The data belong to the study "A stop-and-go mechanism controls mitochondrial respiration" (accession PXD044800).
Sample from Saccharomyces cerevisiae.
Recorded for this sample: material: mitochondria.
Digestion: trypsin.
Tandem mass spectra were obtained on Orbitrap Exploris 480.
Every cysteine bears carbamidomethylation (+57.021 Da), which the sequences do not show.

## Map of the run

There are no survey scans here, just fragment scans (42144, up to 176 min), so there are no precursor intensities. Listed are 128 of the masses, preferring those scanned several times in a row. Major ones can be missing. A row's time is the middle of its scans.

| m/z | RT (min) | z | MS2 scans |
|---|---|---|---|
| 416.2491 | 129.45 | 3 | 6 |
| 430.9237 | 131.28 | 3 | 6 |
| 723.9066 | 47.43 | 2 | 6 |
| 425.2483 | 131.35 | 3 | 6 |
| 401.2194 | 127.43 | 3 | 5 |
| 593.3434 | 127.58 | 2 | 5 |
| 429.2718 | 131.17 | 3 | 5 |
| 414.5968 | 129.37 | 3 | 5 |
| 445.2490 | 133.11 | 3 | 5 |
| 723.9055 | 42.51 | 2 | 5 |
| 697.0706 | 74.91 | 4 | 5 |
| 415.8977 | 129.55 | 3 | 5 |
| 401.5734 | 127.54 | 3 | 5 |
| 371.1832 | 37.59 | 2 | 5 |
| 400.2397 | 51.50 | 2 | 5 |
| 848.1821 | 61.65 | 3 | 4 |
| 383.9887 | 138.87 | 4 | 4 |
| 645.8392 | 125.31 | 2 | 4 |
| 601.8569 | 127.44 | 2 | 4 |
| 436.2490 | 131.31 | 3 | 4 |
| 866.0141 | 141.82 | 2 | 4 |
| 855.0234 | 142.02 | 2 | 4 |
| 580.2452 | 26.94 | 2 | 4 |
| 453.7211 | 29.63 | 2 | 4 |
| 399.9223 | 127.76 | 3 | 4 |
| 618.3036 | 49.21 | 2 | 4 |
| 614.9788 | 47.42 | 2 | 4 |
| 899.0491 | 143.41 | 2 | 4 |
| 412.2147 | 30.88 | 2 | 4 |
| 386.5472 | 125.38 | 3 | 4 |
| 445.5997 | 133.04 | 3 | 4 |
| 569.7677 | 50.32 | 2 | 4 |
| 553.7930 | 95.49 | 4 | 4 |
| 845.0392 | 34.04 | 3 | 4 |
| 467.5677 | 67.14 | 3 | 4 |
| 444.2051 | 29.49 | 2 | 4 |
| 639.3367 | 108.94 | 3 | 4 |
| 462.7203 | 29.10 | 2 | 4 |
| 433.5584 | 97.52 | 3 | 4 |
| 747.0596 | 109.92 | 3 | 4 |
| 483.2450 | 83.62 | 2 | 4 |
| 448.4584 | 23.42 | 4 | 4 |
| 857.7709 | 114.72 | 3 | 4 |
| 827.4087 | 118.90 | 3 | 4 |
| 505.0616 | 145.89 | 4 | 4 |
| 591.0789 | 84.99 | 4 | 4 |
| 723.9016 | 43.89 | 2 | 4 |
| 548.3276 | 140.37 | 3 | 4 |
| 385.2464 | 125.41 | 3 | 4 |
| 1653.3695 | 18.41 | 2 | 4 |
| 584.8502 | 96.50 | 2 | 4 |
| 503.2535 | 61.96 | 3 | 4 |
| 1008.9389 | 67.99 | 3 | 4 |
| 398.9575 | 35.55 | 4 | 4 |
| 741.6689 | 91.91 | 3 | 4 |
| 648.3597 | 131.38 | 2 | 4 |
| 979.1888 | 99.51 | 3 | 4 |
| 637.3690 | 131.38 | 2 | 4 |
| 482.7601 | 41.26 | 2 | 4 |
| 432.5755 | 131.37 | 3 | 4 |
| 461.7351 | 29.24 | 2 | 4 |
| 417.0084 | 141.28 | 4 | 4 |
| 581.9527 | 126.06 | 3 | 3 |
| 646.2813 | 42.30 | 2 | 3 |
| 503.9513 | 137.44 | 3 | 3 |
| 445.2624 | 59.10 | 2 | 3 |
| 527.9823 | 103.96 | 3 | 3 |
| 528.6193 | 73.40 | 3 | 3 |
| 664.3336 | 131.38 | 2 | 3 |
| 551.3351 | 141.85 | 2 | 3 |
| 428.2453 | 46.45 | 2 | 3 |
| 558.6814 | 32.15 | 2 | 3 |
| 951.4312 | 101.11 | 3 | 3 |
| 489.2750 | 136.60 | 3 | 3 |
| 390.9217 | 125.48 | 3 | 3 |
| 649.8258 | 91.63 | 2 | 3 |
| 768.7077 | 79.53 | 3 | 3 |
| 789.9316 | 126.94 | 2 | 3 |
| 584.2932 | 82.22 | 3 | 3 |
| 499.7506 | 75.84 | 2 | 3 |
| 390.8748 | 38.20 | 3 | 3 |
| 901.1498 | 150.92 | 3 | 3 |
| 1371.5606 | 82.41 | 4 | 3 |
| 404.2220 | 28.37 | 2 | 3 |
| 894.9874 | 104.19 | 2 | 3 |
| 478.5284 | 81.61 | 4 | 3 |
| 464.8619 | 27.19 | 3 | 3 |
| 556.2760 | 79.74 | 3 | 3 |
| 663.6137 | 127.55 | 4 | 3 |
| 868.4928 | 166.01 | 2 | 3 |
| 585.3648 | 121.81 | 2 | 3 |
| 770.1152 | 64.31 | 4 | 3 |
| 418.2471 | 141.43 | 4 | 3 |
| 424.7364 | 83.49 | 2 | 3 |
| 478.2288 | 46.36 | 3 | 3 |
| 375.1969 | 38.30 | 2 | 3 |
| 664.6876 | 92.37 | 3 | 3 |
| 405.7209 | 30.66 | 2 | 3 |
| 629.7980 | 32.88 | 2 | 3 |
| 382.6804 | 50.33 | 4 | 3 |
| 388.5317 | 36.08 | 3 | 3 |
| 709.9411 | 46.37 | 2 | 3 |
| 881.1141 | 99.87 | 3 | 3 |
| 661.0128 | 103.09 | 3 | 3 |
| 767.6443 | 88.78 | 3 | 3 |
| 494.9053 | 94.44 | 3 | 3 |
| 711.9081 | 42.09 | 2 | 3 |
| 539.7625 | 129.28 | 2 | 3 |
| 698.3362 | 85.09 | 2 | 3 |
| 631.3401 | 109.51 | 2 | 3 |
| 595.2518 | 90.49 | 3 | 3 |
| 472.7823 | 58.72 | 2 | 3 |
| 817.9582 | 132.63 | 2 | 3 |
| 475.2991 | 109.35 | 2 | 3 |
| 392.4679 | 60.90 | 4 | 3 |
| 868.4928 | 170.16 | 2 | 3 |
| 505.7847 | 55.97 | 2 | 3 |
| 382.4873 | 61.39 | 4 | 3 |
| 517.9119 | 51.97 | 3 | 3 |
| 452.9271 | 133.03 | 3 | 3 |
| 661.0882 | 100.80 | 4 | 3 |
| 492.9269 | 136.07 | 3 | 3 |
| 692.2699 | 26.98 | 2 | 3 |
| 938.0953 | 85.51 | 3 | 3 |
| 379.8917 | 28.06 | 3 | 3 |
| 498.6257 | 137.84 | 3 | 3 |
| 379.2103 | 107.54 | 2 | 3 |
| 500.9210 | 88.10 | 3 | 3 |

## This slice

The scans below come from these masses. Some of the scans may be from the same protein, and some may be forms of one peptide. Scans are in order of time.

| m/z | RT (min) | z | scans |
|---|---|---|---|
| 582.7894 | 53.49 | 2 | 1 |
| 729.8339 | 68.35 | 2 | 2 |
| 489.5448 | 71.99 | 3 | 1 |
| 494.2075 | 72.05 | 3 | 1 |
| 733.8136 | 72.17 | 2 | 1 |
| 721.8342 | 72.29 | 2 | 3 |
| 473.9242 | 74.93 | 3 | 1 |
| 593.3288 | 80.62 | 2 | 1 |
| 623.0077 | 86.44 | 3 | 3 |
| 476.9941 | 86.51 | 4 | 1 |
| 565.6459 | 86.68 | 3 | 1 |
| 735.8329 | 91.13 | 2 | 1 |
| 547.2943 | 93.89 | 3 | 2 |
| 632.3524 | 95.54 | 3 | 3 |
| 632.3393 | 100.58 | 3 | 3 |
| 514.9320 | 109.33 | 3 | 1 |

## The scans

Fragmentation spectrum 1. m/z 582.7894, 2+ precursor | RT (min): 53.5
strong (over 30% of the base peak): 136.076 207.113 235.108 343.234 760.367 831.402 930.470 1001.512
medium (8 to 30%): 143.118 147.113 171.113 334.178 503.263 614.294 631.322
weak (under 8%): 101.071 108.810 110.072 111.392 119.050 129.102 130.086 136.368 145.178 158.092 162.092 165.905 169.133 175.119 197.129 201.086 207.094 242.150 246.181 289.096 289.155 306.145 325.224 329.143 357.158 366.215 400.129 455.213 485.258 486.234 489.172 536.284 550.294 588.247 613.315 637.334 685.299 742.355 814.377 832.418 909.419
Putative IDs:
#1 YAVAEQCPVK [very high, 99%]
Source protein: Cytochrome b-c1 complex subunit 2, mitochondrial (QCR2, P07257)
Matched peaks: {"101.071": "imm(Q)", "129.102": "y1-H2O", "130.086": "y1-NH3", "136.076": "imm(Y)", "143.118": "internal AV-CO", "147.113": "y1", "169.133": "internal PV-CO", "171.113": "internal AV", "197.129": "internal PV", "201.086": "internal AE", "207.113": "a2", "235.108": "b2", "242.150": "internal AVA", "246.181": "y2", "289.096": "internal QC", "325.224": "y3-H2O", "329.143": "internal AEQ", "334.178": "b3", "343.234": "y3", "357.158": "internal CPV", "485.258": "y4-H2O", "486.234": "y4-NH3", "503.263": "y4", "614.294": "y5-NH3", "631.322": "y5", "742.355": "y6-H2O", "760.367": "y6", "814.377": "y7-NH3", "831.402": "y7", "930.470": "y8", "1001.512": "y9"}

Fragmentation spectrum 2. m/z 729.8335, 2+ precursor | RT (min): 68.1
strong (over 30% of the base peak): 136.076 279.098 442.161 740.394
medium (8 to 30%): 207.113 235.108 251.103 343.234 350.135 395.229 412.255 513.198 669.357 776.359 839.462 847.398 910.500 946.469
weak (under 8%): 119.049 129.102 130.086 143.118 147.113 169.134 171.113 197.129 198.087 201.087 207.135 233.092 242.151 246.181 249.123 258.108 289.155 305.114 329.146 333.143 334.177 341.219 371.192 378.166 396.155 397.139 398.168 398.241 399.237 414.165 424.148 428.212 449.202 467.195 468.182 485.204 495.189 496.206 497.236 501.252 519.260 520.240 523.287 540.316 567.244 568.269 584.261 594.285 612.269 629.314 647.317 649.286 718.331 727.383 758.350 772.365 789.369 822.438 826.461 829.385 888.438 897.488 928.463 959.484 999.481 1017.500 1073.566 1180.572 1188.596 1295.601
Against scan 1, this peptide measures about 294.09 Da heavier. The peaks in common include that scan's y1 and y2. Shifted by that mass: scan 1's y9 to 1295.601 (y11 here).
Putative IDs:
#1 YDYAVAEQCP(+15.99)VK [moderate, 75%]
#2 none of these [very low, 25%]
Source protein: Cytochrome b-c1 complex subunit 2, mitochondrial (QCR2, P07257), if the peptide is right
Matched peaks: {"129.102": "y1-H2O", "130.086": "y1-NH3", "136.076": "imm(Y)", "143.118": "internal AV-CO", "147.113": "y1", "171.113": "internal AV", "201.087": "internal AE", "207.113": "internal YA-CO", "235.108": "internal YA", "242.151": "internal AVA", "246.181": "y2", "251.103": "a2", "258.108": "internal EQ", "279.098": "b2", "329.146": "internal AEQ", "334.177": "internal YAV", "341.219": "y3-H2O", "350.135": "internal DYA", "371.192": "internal AVAE", "414.165": "a3", "424.148": "b3-H2O", "428.212": "internal VAEQ", "442.161": "b3", "449.202": "internal DYAV", "485.204": "a4", "495.189": "b4-H2O", "501.252": "y4-H2O", "513.198": "b4", "519.260": "y4", "612.269": "b5", "647.317": "y5", "758.350": "y6-H2O", "776.359": "y6", "829.385": "y7-H2O", "847.398": "y7", "928.463": "y8-H2O", "946.469": "y8", "999.481": "y9-H2O", "1017.500": "y9", "1180.572": "y10", "1295.601": "y11"}

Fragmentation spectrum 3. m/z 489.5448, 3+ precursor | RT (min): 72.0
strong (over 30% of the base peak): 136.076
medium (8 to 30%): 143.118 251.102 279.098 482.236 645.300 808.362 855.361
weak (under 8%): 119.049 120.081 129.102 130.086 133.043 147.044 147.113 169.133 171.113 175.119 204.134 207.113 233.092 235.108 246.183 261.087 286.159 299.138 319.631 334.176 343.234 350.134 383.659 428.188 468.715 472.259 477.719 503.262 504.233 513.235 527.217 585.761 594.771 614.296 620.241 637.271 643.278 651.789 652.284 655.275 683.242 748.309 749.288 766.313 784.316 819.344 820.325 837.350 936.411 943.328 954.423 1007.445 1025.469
Relative to scan 1, the neutral mass is about 302.05 Da heavier. The peaks in common include that scan's y1, y2, y3 and y4.
Putative IDs:
#1 YDYAVAEQCPVK + an aluminium ion in place of three protons (+23.958 Da) (site open) [high, 90%]
Source protein: Cytochrome b-c1 complex subunit 2, mitochondrial (QCR2, P07257)
Matched peaks: {"129.102": "y1-H2O", "130.086": "y1-NH3", "133.043": "imm(C(cam))", "136.076": "imm(Y)", "143.118": "internal AV-CO", "147.113": "y1", "171.113": "internal AV", "207.113": "internal YA-CO", "235.108": "internal YA", "246.183": "y2", "251.102": "a2", "261.087": "b2-H2O", "279.098": "b2", "334.176": "internal YAV", "343.234": "y3", "350.134": "internal DYA", "383.659": "y6-H2O 2+", "428.188": "y7 2+", "468.715": "y8-H2O 2+", "477.719": "y8 2+", "503.262": "y4", "504.233": "y9-H2O 2+", "513.235": "y9 2+", "585.761": "y10-H2O 2+", "594.771": "y10 2+", "614.296": "y5-NH3", "643.278": "y11-H2O 2+", "652.284": "y11 2+", "766.313": "y6-H2O", "784.316": "y6", "837.350": "y7-H2O", "855.361": "y7", "936.411": "y8-H2O", "954.423": "y8", "1007.445": "y9-H2O", "1025.469": "y9"}

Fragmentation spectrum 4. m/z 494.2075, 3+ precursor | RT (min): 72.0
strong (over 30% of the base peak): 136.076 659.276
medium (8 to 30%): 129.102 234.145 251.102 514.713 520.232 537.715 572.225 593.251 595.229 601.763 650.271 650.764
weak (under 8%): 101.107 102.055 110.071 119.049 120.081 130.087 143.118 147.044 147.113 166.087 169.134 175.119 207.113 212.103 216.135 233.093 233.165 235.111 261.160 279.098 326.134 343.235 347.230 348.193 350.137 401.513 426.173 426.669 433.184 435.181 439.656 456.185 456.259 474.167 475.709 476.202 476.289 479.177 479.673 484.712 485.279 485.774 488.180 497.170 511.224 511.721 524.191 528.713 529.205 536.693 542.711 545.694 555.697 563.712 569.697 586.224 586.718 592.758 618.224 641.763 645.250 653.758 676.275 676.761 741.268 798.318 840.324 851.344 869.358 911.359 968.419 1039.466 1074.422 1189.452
Compared with scan 3, the neutral mass is about 13.99 Da heavier. The peaks in common include that scan's b2, y1 and y3. Moved by the same mass, divided by the ion's charge: that scan's y6 to 798.318, y7 to 869.358, y7 2+ to 435.181, y8 to 968.419, y8 2+ to 484.712.
Putative IDs:
#1 YDYAVAEQCPVK with a calcium ion in place of two protons (+37.947 Da) (unlocalised) [high, 90%]
Source protein: Cytochrome b-c1 complex subunit 2, mitochondrial (QCR2, P07257)
Matched peaks: {"101.107": "imm(K)", "129.102": "y1-H2O", "130.087": "y1-NH3", "136.076": "imm(Y)", "147.113": "y1", "251.102": "a2", "279.098": "b2", "343.235": "y3", "350.137": "internal DYA", "401.513": "y10 3+", "426.173": "y7-H2O 2+", "426.669": "y7-NH3 2+", "435.181": "y7 2+", "475.709": "y8-H2O 2+", "476.202": "y8-NH3 2+", "484.712": "y8 2+", "511.224": "y9-H2O 2+", "511.721": "y9-NH3 2+", "520.232": "y9 2+", "592.758": "y10-H2O 2+", "593.251": "y10-NH3 2+", "601.763": "y10 2+", "650.271": "y11-H2O 2+", "650.764": "y11-NH3 2+", "659.276": "y11 2+", "798.318": "y6", "851.344": "y7-H2O", "869.358": "y7", "968.419": "y8", "1039.466": "y9"}

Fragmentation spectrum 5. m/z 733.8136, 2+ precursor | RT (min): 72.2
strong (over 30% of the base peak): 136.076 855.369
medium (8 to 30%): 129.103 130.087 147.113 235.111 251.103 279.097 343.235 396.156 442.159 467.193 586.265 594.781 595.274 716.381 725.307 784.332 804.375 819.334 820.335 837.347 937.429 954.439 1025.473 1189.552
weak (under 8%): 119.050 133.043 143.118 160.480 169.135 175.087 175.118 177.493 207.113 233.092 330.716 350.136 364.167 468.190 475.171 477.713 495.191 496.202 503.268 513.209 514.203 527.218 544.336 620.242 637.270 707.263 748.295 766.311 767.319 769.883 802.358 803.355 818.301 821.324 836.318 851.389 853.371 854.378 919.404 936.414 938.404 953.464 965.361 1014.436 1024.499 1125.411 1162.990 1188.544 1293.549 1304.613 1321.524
The same neutral mass as scan 3, at another charge and at about the same time. Recurring here: scan 3's y3, y4, y6, y7, y8, y8 2+, y9 and y10 2+.
Putative IDs:
#1 YDYAVAEQCPVK plus an aluminium ion in place of three protons (+23.958 Da), site not determined [high, 90%]
Source protein: Cytochrome b-c1 complex subunit 2, mitochondrial (QCR2, P07257)
Matched peaks: {"129.103": "y1-H2O", "130.087": "y1-NH3", "133.043": "imm(C(cam))", "136.076": "imm(Y)", "147.113": "y1", "207.113": "internal YA-CO", "235.111": "internal YA", "251.103": "a2", "279.097": "b2", "343.235": "y3", "350.136": "internal DYA", "442.159": "b3", "477.713": "y8 2+", "495.191": "b4-H2O", "503.268": "y4", "513.209": "b4", "586.265": "y10-NH3 2+", "594.781": "y10 2+", "725.307": "parent-NH3 2+", "766.311": "y6-H2O", "784.332": "y6", "818.301": "b7-H2O", "836.318": "b7", "837.347": "y7-H2O", "855.369": "y7", "936.414": "y8-H2O", "954.439": "y8", "1025.473": "y9", "1188.544": "y10"}

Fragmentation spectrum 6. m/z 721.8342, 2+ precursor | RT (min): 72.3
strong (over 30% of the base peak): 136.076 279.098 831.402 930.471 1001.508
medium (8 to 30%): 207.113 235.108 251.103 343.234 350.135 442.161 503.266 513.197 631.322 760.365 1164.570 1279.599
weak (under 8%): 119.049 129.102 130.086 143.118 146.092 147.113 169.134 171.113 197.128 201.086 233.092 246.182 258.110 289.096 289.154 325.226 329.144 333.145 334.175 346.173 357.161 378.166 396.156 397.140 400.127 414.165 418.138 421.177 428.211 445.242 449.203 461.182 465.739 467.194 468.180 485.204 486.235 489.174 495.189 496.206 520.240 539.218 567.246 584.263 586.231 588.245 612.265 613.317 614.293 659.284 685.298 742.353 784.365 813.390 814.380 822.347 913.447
Against scan 3, this peptide measures about 23.96 Da lighter. The peaks in common include that scan's b2, y1, y2, y3 and y4. Moved by the same mass, divided by the ion's charge: scan 3's y6 to 760.365, y7 to 831.402, y8 to 930.471, y8 2+ to 465.739, y9 to 1001.508.
Putative IDs:
#1 YDYAVAEQCPVK [very high, 99%]
Source protein: Cytochrome b-c1 complex subunit 2, mitochondrial (QCR2, P07257)
Matched peaks: {"129.102": "y1-H2O", "130.086": "y1-NH3", "136.076": "imm(Y)", "143.118": "internal AV-CO", "147.113": "y1", "169.134": "internal PV-CO", "171.113": "internal AV", "197.128": "internal PV", "201.086": "internal AE", "207.113": "internal YA-CO", "235.108": "internal YA", "246.182": "y2", "251.103": "a2", "258.110": "internal EQ", "279.098": "b2", "289.096": "internal QC", "325.226": "y3-H2O", "329.144": "internal AEQ", "334.175": "internal YAV", "343.234": "y3", "350.135": "internal DYA", "357.161": "internal CPV", "400.127": "internal EQC-H2O", "414.165": "a3", "418.138": "internal EQC", "428.211": "internal VAEQ", "442.161": "b3", "449.203": "internal DYAV", "465.739": "y8 2+", "485.204": "a4", "486.235": "y4-NH3", "489.174": "internal AEQC", "495.189": "b4-H2O", "503.266": "y4", "513.197": "b4", "612.265": "b5", "614.293": "y5-NH3", "631.322": "y5", "742.353": "y6-H2O", "760.365": "y6", "813.390": "y7-H2O", "814.380": "y7-NH3", "831.402": "y7", "913.447": "y8-NH3", "930.471": "y8", "1001.508": "y9", "1164.570": "y10", "1279.599": "y11"}

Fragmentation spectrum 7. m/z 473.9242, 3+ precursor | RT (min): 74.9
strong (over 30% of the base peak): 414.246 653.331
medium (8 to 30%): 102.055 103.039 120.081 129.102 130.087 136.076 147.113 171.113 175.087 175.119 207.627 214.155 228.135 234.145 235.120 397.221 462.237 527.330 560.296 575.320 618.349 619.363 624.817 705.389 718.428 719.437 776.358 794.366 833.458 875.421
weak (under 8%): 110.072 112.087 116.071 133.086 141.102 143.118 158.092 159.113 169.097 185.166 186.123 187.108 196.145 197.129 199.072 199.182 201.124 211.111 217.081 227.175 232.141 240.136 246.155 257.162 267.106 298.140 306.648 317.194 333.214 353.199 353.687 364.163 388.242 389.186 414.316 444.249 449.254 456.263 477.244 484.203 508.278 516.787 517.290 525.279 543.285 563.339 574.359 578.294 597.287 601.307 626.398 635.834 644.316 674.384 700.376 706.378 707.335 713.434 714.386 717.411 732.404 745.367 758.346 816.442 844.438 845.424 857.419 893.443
Putative IDs:
#1 PHELTESVLPAAR [very high, 99%]
Source protein: Cytochrome b-c1 complex subunit 2, mitochondrial (QCR2, P07257)
Matched peaks: {"102.055": "imm(E)", "110.072": "imm(H)", "112.087": "imm(R-NH3)", "141.102": "internal PA-CO", "158.092": "y1-NH3", "159.113": "internal SV-CO", "169.097": "internal PA", "175.119": "y1", "187.108": "internal SV", "199.072": "internal ES-H2O", "207.627": "y4 2+", "217.081": "internal ES", "235.120": "b2", "240.136": "internal PAA", "246.155": "y2", "317.194": "y3", "364.163": "b3", "397.221": "y4-NH3", "414.246": "y4", "449.254": "a4", "477.244": "b4", "527.330": "y5", "543.285": "b10-H2O 2+", "578.294": "b5", "626.398": "y6", "707.335": "b6", "713.434": "y7", "776.358": "b7-H2O", "794.366": "b7", "875.421": "b8-H2O", "893.443": "b8"}

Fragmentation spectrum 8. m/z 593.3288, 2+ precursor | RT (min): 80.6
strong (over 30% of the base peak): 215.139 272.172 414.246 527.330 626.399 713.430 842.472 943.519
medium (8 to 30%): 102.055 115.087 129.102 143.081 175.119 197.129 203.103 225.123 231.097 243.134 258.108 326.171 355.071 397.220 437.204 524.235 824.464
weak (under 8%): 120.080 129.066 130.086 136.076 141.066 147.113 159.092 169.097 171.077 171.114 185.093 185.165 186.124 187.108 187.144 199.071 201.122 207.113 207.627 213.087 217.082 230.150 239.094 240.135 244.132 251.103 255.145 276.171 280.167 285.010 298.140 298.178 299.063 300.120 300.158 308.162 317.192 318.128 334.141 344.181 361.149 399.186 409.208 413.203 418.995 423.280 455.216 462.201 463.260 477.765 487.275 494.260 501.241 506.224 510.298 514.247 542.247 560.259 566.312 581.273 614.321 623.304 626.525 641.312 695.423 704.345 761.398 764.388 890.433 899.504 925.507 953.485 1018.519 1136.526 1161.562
Against scan 7, the neutral mass is about 234.11 Da lighter. Recurring here: scan 7's y1, y3, y4, y5, y6 and y7. Shifted by that mass: scan 7's b4 to 243.134 (b2 here), b5 to 344.181 (b3 here), b7 to 560.259 (b5 here).
Putative IDs:
#1 ELTESVLPAAR [very high, 99%]
Source protein: Cytochrome b-c1 complex subunit 2, mitochondrial (QCR2, P07257)
Matched peaks: {"102.055": "a1", "115.087": "internal AA-CO", "143.081": "internal AA", "169.097": "internal PA", "175.119": "y1", "187.108": "internal SV", "199.071": "internal ES-H2O", "203.103": "internal TE-CO", "213.087": "internal TE-H2O", "215.139": "a2", "217.082": "internal ES", "225.123": "b2-H2O", "231.097": "internal TE", "240.135": "internal PAA", "243.134": "b2", "300.120": "internal TES-H2O", "317.192": "y3", "318.128": "internal TES", "326.171": "b3-H2O", "344.181": "b3", "397.220": "y4-NH3", "414.246": "y4", "455.216": "b4-H2O", "463.260": "y9-H2O 2+", "510.298": "y5-NH3", "527.330": "y5", "542.247": "b5-H2O", "560.259": "b5", "626.399": "y6", "641.312": "b6-H2O", "695.423": "y7-H2O", "713.430": "y7", "824.464": "y8-H2O", "842.472": "y8", "925.507": "y9-H2O", "943.519": "y9"}

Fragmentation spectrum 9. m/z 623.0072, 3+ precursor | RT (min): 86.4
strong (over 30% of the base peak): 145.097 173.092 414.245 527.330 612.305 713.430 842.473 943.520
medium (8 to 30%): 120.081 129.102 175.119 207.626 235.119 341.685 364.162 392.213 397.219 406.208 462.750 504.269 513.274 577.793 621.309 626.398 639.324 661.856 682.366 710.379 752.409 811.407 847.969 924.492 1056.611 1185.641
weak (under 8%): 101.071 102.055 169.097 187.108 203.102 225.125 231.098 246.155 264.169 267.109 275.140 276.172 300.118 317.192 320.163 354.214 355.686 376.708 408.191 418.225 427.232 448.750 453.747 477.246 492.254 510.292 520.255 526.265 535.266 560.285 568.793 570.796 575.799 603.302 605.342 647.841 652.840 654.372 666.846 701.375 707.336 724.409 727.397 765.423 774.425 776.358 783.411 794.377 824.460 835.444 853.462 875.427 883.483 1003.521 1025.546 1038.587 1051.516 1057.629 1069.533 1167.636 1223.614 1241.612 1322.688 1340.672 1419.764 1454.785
Against scan 7, the neutral mass is about 447.25 Da heavier. Shared peaks include scan 7's y1, y2, y3, y4, y4 2+, y5, y6 and y7. Shifted by that mass: that scan's b2 to 682.366 (b6 here), b3 to 811.407 (b7 here), b4 to 924.492 (b8 here), b5 to 1025.546 (b9 here), b7 to 1241.612 (b11 here).
Putative IDs:
#1 TAFKPHELTESVLPAAR [very high, 99%]
Source protein: Cytochrome b-c1 complex subunit 2, mitochondrial (QCR2, P07257)
Matched peaks: {"102.055": "imm(E)", "120.081": "imm(F)", "145.097": "a2", "169.097": "internal PA", "173.092": "b2", "175.119": "y1", "187.108": "internal SV", "203.102": "internal TE-CO", "207.626": "y4 2+", "231.098": "internal TE", "235.119": "internal PH", "246.155": "y2", "264.169": "y5 2+", "267.109": "internal HE", "276.172": "internal FK", "317.192": "y3", "320.163": "b3", "341.685": "b6 2+", "364.162": "internal PHE", "397.219": "y4-NH3", "406.208": "b7 2+", "414.245": "y4", "453.747": "b8-H2O 2+", "462.750": "b8 2+", "477.246": "internal PHEL", "492.254": "internal KPHE", "504.269": "b9-H2O 2+", "513.274": "b9 2+", "527.330": "y5", "568.793": "b10-H2O 2+", "577.793": "b10 2+", "612.305": "b11-H2O 2+", "621.309": "b11 2+", "626.398": "y6", "654.372": "a6", "661.856": "y12 2+", "682.366": "b6", "701.375": "y13-H2O 2+", "707.336": "internal PHELTE", "710.379": "y13 2+", "713.430": "y7", "765.423": "y14-H2O 2+", "774.425": "y14 2+", "783.411": "a7", "794.377": "b7-NH3", "811.407": "b7", "824.460": "y8-H2O", "842.473": "y8", "847.969": "y15 2+", "883.483": "y16 2+", "924.492": "b8", "943.520": "y9", "1025.546": "b9", "1038.587": "y10-H2O", "1056.611": "y10", "1167.636": "y11-H2O", "1185.641": "y11", "1223.614": "b11-H2O", "1241.612": "b11", "1340.672": "b12", "1419.764": "y13"}

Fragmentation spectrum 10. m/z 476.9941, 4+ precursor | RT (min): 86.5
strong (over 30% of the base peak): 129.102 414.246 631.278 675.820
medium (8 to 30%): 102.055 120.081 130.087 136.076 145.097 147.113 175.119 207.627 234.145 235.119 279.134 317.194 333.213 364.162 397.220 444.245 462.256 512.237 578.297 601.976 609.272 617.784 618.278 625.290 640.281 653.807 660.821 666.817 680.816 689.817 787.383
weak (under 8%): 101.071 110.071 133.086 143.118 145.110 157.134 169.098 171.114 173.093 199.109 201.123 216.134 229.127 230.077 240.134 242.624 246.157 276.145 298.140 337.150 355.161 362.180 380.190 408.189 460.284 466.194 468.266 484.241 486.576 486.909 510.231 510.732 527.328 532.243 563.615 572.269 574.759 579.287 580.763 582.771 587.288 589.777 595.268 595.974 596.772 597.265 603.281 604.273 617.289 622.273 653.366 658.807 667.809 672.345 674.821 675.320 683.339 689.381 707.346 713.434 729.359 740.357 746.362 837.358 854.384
Putative IDs: unassigned

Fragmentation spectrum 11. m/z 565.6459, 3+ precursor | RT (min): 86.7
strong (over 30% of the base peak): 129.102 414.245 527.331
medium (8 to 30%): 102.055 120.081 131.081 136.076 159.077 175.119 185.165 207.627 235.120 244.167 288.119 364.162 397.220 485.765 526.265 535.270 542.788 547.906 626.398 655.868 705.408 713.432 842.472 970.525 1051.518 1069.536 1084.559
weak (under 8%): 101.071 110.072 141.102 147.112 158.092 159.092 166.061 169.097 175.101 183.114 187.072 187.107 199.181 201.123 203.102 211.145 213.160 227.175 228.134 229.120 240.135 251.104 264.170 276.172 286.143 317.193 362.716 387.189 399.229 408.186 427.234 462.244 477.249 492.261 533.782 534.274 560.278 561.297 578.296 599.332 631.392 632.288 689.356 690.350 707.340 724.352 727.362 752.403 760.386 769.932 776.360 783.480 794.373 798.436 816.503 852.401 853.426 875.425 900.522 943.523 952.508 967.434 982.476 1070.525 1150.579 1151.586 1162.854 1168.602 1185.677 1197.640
Against scan 9, the neutral mass is about 172.08 Da lighter. Recurring here: that scan's y4, y4 2+, y5, y5 2+, y6, y7, y8 and y9. Moved by the same mass, divided by the ion's charge: that scan's b8 to 752.403 (b6 here), b9 2+ to 427.234 (b7 2+ here), b11 to 1069.536 (b9 here), b11 2+ to 535.270 (b9 2+ here), b12 to 1168.602 (b10 here).
Putative IDs:
#1 FKPHELTESVLPAAR [very high, 98%]
Source protein: Cytochrome b-c1 complex subunit 2, mitochondrial (QCR2, P07257)
Matched peaks: {"102.055": "imm(E)", "110.072": "imm(H)", "120.081": "imm(F)", "158.092": "y1-NH3", "175.119": "y1", "207.627": "y4 2+", "240.135": "internal PAA", "264.170": "y5 2+", "276.172": "b2", "317.193": "y3", "364.162": "internal PHE", "397.220": "y4-NH3", "414.245": "y4", "427.234": "b7 2+", "477.249": "internal PHEL", "492.261": "internal KPHE", "526.265": "b9-H2O 2+", "527.331": "y5", "535.270": "b9 2+", "578.296": "internal PHELT", "626.398": "y6", "707.340": "internal PHELTE", "713.432": "y7", "752.403": "b6", "842.472": "y8", "943.523": "y9", "1051.518": "b9-H2O", "1069.536": "b9", "1150.579": "b10-H2O", "1151.586": "b10-NH3", "1168.602": "b10"}

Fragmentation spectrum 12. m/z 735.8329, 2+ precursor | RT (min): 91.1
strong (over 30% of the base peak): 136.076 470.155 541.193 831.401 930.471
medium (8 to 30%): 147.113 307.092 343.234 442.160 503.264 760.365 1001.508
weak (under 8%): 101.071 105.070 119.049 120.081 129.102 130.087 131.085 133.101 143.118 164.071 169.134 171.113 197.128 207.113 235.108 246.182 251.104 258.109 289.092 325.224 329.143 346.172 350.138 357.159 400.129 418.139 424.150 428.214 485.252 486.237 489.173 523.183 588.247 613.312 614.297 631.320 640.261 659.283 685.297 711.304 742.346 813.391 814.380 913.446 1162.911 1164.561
Against scan 6, the neutral mass is about 28.00 Da heavier. Recurring here: scan 6's y3, y4, y5, y6, y7, y8, y9 and y10. Shifted by that mass: that scan's b2 to 307.092, b3 to 470.155, b4 to 541.193, b5 to 640.261.
Putative IDs:
#1 (+27.99)-YDYAVAEQCPVK [high, 90%]
Source protein: Cytochrome b-c1 complex subunit 2, mitochondrial (QCR2, P07257)
Matched peaks: {"101.071": "imm(Q)", "129.102": "y1-H2O", "130.087": "y1-NH3", "136.076": "imm(Y)", "143.118": "internal AV-CO", "147.113": "y1", "164.071": "a1", "169.134": "internal PV-CO", "171.113": "internal AV", "197.128": "internal PV", "207.113": "internal YA-CO", "235.108": "internal YA", "246.182": "y2", "258.109": "internal EQ", "307.092": "b2", "325.224": "y3-H2O", "329.143": "internal AEQ", "343.234": "y3", "350.138": "internal DYA", "357.159": "internal CPV", "400.129": "internal EQC-H2O", "418.139": "internal EQC", "428.214": "internal VAEQ", "442.160": "a3", "470.155": "b3", "485.252": "y4-H2O", "486.237": "y4-NH3", "489.173": "internal AEQC", "503.264": "y4", "523.183": "b4-H2O", "541.193": "b4", "614.297": "y5-NH3", "631.320": "y5", "640.261": "b5", "711.304": "b6", "760.365": "y6", "813.391": "y7-H2O", "814.380": "y7-NH3", "831.401": "y7", "913.446": "y8-NH3", "930.471": "y8", "1001.508": "y9", "1164.561": "y10"}

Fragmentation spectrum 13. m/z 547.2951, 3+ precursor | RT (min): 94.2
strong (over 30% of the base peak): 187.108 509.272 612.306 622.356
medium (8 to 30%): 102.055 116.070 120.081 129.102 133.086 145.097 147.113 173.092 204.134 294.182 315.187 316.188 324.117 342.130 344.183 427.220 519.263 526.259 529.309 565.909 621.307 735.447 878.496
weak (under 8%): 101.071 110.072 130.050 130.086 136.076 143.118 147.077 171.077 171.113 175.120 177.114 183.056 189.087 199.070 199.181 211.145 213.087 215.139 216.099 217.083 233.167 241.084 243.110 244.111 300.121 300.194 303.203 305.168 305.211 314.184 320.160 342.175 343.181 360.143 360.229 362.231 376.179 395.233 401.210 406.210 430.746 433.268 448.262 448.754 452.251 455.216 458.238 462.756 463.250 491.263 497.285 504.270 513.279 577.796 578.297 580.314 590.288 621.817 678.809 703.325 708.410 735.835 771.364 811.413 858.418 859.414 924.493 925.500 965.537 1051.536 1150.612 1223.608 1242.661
Compared with scan 9, the neutral mass is about 227.14 Da lighter. Recurring here: scan 9's b3, b7, b7 2+, b8, b8 2+, b9 2+, b10 2+ and b11 2+. Shifted by that mass: scan 9's y4 to 187.108 (y2 here), y5 to 300.194 (y3 here).
Putative IDs:
#1 TAFKPHELTESVLPA [very high, 99%]
Source protein: Cytochrome b-c1 complex subunit 2, mitochondrial (QCR2, P07257)
Matched peaks: {"102.055": "imm(E)", "110.072": "imm(H)", "120.081": "imm(F)", "145.097": "a2", "173.092": "b2", "187.108": "y2", "300.194": "y3", "320.160": "b3", "344.183": "internal ELT", "406.210": "b7 2+", "448.262": "b4", "462.756": "b8 2+", "504.270": "b9-H2O 2+", "513.279": "b9 2+", "577.796": "b10 2+", "578.297": "internal PHELT", "612.306": "b11-H2O 2+", "621.307": "b11 2+", "811.413": "b7", "924.493": "b8", "925.500": "b8 M+1", "1223.608": "b11-H2O"}

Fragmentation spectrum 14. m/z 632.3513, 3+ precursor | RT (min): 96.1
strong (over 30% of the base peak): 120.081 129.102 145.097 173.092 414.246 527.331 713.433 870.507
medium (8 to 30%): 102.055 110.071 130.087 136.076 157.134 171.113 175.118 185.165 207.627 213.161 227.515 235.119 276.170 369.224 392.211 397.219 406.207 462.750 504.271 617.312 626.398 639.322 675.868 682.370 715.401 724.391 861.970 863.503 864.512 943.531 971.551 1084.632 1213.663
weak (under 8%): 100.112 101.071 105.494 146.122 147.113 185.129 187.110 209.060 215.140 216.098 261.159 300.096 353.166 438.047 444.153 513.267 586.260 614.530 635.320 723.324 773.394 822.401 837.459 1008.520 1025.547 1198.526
Putative IDs: no peptide assigned

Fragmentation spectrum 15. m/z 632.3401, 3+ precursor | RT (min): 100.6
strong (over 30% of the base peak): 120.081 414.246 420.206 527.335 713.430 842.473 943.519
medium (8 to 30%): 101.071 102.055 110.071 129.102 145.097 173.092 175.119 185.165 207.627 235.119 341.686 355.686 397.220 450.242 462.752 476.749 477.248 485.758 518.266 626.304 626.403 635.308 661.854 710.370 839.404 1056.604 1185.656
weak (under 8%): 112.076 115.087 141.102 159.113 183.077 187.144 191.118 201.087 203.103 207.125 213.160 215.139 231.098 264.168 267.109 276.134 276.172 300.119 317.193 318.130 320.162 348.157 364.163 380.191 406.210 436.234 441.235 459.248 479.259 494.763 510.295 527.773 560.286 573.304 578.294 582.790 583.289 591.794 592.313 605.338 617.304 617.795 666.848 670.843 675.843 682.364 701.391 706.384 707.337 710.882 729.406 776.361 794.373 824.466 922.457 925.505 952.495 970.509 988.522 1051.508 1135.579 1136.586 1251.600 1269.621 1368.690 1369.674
Relative to scan 9, this peptide measures about 28.00 Da heavier. The peaks in common include that scan's y5 2+, y6, y7, y8, y9, y10, y11 and y12 2+. Shifted by that mass, divided by the ion's charge: scan 9's b2 to 201.087, b3 to 348.157, b6 to 710.370, b6 2+ to 355.686, b7 to 839.404.
Putative IDs:
#1 (+27.99)-TAFKPHELTESVLPAAR [high, 85%]
#2 none of these [very low, 15%]
Source protein: Cytochrome b-c1 complex subunit 2, mitochondrial (QCR2, P07257)
Matched peaks: {"102.055": "a1", "110.071": "imm(H)", "120.081": "imm(F)", "173.092": "a2", "175.119": "y1", "183.077": "b2-H2O", "185.165": "internal VL-CO", "187.144": "internal LT-CO", "201.087": "b2", "203.103": "internal TE-CO", "207.125": "internal PH-CO", "207.627": "y4 2+", "213.160": "internal VL", "215.139": "internal LT", "231.098": "internal TE", "235.119": "internal PH", "264.168": "y5 2+", "267.109": "internal HE", "276.172": "internal FK", "300.119": "internal TES-H2O", "317.193": "y3", "318.130": "internal TES", "320.162": "a3", "348.157": "b3", "355.686": "b6 2+", "364.163": "internal PHE", "380.191": "internal HEL", "397.220": "y4-NH3", "414.246": "y4", "420.206": "b7 2+", "476.749": "b8 2+", "477.248": "internal PHEL", "518.266": "b9-H2O 2+", "527.335": "y5", "573.304": "b5", "578.294": "internal PHELT", "582.790": "b10-H2O 2+", "583.289": "b10-H2O 2+ M+1", "591.794": "b10 2+", "626.304": "b11-H2O 2+", "626.403": "y6", "635.308": "b11 2+", "661.854": "y12 2+", "675.843": "b12-H2O 2+", "682.364": "a6", "707.337": "internal PHELTE", "710.370": "b6", "713.430": "y7", "824.466": "y8-H2O", "839.404": "b7", "842.473": "y8", "925.505": "y9-H2O", "943.519": "y9", "952.495": "b8", "1056.604": "y10", "1185.656": "y11", "1251.600": "b11-H2O", "1269.621": "b11", "1368.690": "b12"}

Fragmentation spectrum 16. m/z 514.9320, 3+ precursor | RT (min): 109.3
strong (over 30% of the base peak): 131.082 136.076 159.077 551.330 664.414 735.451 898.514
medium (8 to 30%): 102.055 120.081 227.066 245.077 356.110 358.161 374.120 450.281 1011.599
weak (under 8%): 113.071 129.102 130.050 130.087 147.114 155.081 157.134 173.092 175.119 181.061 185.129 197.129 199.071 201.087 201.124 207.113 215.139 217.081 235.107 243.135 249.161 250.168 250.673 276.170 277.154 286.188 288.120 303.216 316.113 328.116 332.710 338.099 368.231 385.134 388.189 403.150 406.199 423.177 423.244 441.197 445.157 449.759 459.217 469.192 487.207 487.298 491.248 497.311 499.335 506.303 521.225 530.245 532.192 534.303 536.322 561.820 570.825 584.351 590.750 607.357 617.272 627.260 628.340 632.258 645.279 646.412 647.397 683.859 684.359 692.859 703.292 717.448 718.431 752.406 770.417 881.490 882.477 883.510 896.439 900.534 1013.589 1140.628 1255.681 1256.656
Putative IDs:
#1 SAEDQ(+0.98)LYAITFRK [very high, 99%]
Source protein: Cytochrome b-c1 complex subunit 2, mitochondrial (QCR2, P07257)
Matched peaks: {"102.055": "imm(E)", "120.081": "imm(F)", "129.102": "y1-H2O", "130.087": "y1-NH3", "131.082": "a2", "136.076": "imm(Y)", "147.114": "y1", "157.134": "internal AI-CO", "159.077": "b2", "173.092": "internal AE-CO", "185.129": "internal AI", "197.129": "internal IT-H2O", "201.087": "internal AE", "207.113": "internal YA-CO", "215.139": "internal IT", "217.081": "internal ED-CO", "227.066": "internal ED-H2O", "235.107": "internal YA", "243.135": "internal Q(+0.98)L", "245.077": "internal ED", "249.161": "internal LY-CO", "276.170": "y4 2+", "277.154": "internal LY", "286.188": "y2-NH3", "288.120": "b3", "303.216": "y2", "316.113": "internal AED", "332.710": "y5 2+", "356.110": "internal EDQ(+0.98)-H2O", "358.161": "internal DQ(+0.98)L", "368.231": "y6 2+", "374.120": "internal EDQ(+0.98)", "385.134": "b4-H2O", "403.150": "b4", "406.199": "internal Q(+0.98)LY", "445.157": "internal AEDQ(+0.98)", "449.759": "y7 2+", "450.281": "y3", "487.207": "internal EDQ(+0.98)L", "506.303": "y8 2+", "521.225": "internal DQ(+0.98)LY", "532.192": "b5", "534.303": "y4-NH3", "551.330": "y4", "561.820": "y9-H2O 2+", "570.825": "y9 2+", "627.260": "b6-H2O", "628.340": "y10 2+", "645.279": "b6", "646.412": "y5-H2O", "647.397": "y5-NH3", "664.414": "y5", "683.859": "y11-H2O 2+", "684.359": "y11-NH3 2+", "692.859": "y11 2+", "717.448": "y6-H2O", "718.431": "y6-NH3", "735.451": "y6", "881.490": "y7-NH3", "898.514": "y7", "1011.599": "y8", "1140.628": "y9", "1255.681": "y10"}

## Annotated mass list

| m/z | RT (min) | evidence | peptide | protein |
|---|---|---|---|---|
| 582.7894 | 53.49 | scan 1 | YAVAEQCPVK | QCR2 |
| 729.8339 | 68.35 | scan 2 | YDYAVAEQCP(+15.99)VK (uncertain) | QCR2, if the peptide is right |
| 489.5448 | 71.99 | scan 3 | YDYAVAEQCPVK and an aluminium ion in place of three protons (+23.958 Da), position not fixed by the fragments | QCR2 |
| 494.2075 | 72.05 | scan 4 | YDYAVAEQCPVK + a calcium ion in place of two protons (+37.947 Da) (site open) | QCR2 |
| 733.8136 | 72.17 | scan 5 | YDYAVAEQCPVK plus an aluminium ion in place of three protons (+23.958 Da), site not determined | QCR2 |
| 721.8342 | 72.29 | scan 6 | YDYAVAEQCPVK | QCR2 |
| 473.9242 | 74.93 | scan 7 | PHELTESVLPAAR | QCR2 |
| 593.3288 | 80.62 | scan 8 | ELTESVLPAAR | QCR2 |
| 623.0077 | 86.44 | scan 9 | TAFKPHELTESVLPAAR | QCR2 |
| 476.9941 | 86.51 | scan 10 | unknown | - |
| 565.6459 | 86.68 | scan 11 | FKPHELTESVLPAAR | QCR2 |
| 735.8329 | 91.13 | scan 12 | (+27.99)-YDYAVAEQCPVK | QCR2 |
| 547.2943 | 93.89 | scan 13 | TAFKPHELTESVLPA | QCR2 |
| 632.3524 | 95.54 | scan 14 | unknown | - |
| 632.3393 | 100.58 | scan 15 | (+27.99)-TAFKPHELTESVLPAAR | QCR2 |
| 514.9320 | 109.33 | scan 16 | SAEDQ(+0.98)LYAITFRK | QCR2 |

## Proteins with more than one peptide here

- Scans 1, 3, 4, 5, 6, 7, 8, 9, 11, 12, 13, 15 and 16: 8 peptides of Cytochrome b-c1 complex subunit 2, mitochondrial (QCR2, P07257). These scans cover residues 112-153 of its 368 residues. Scan 2 may belong here too.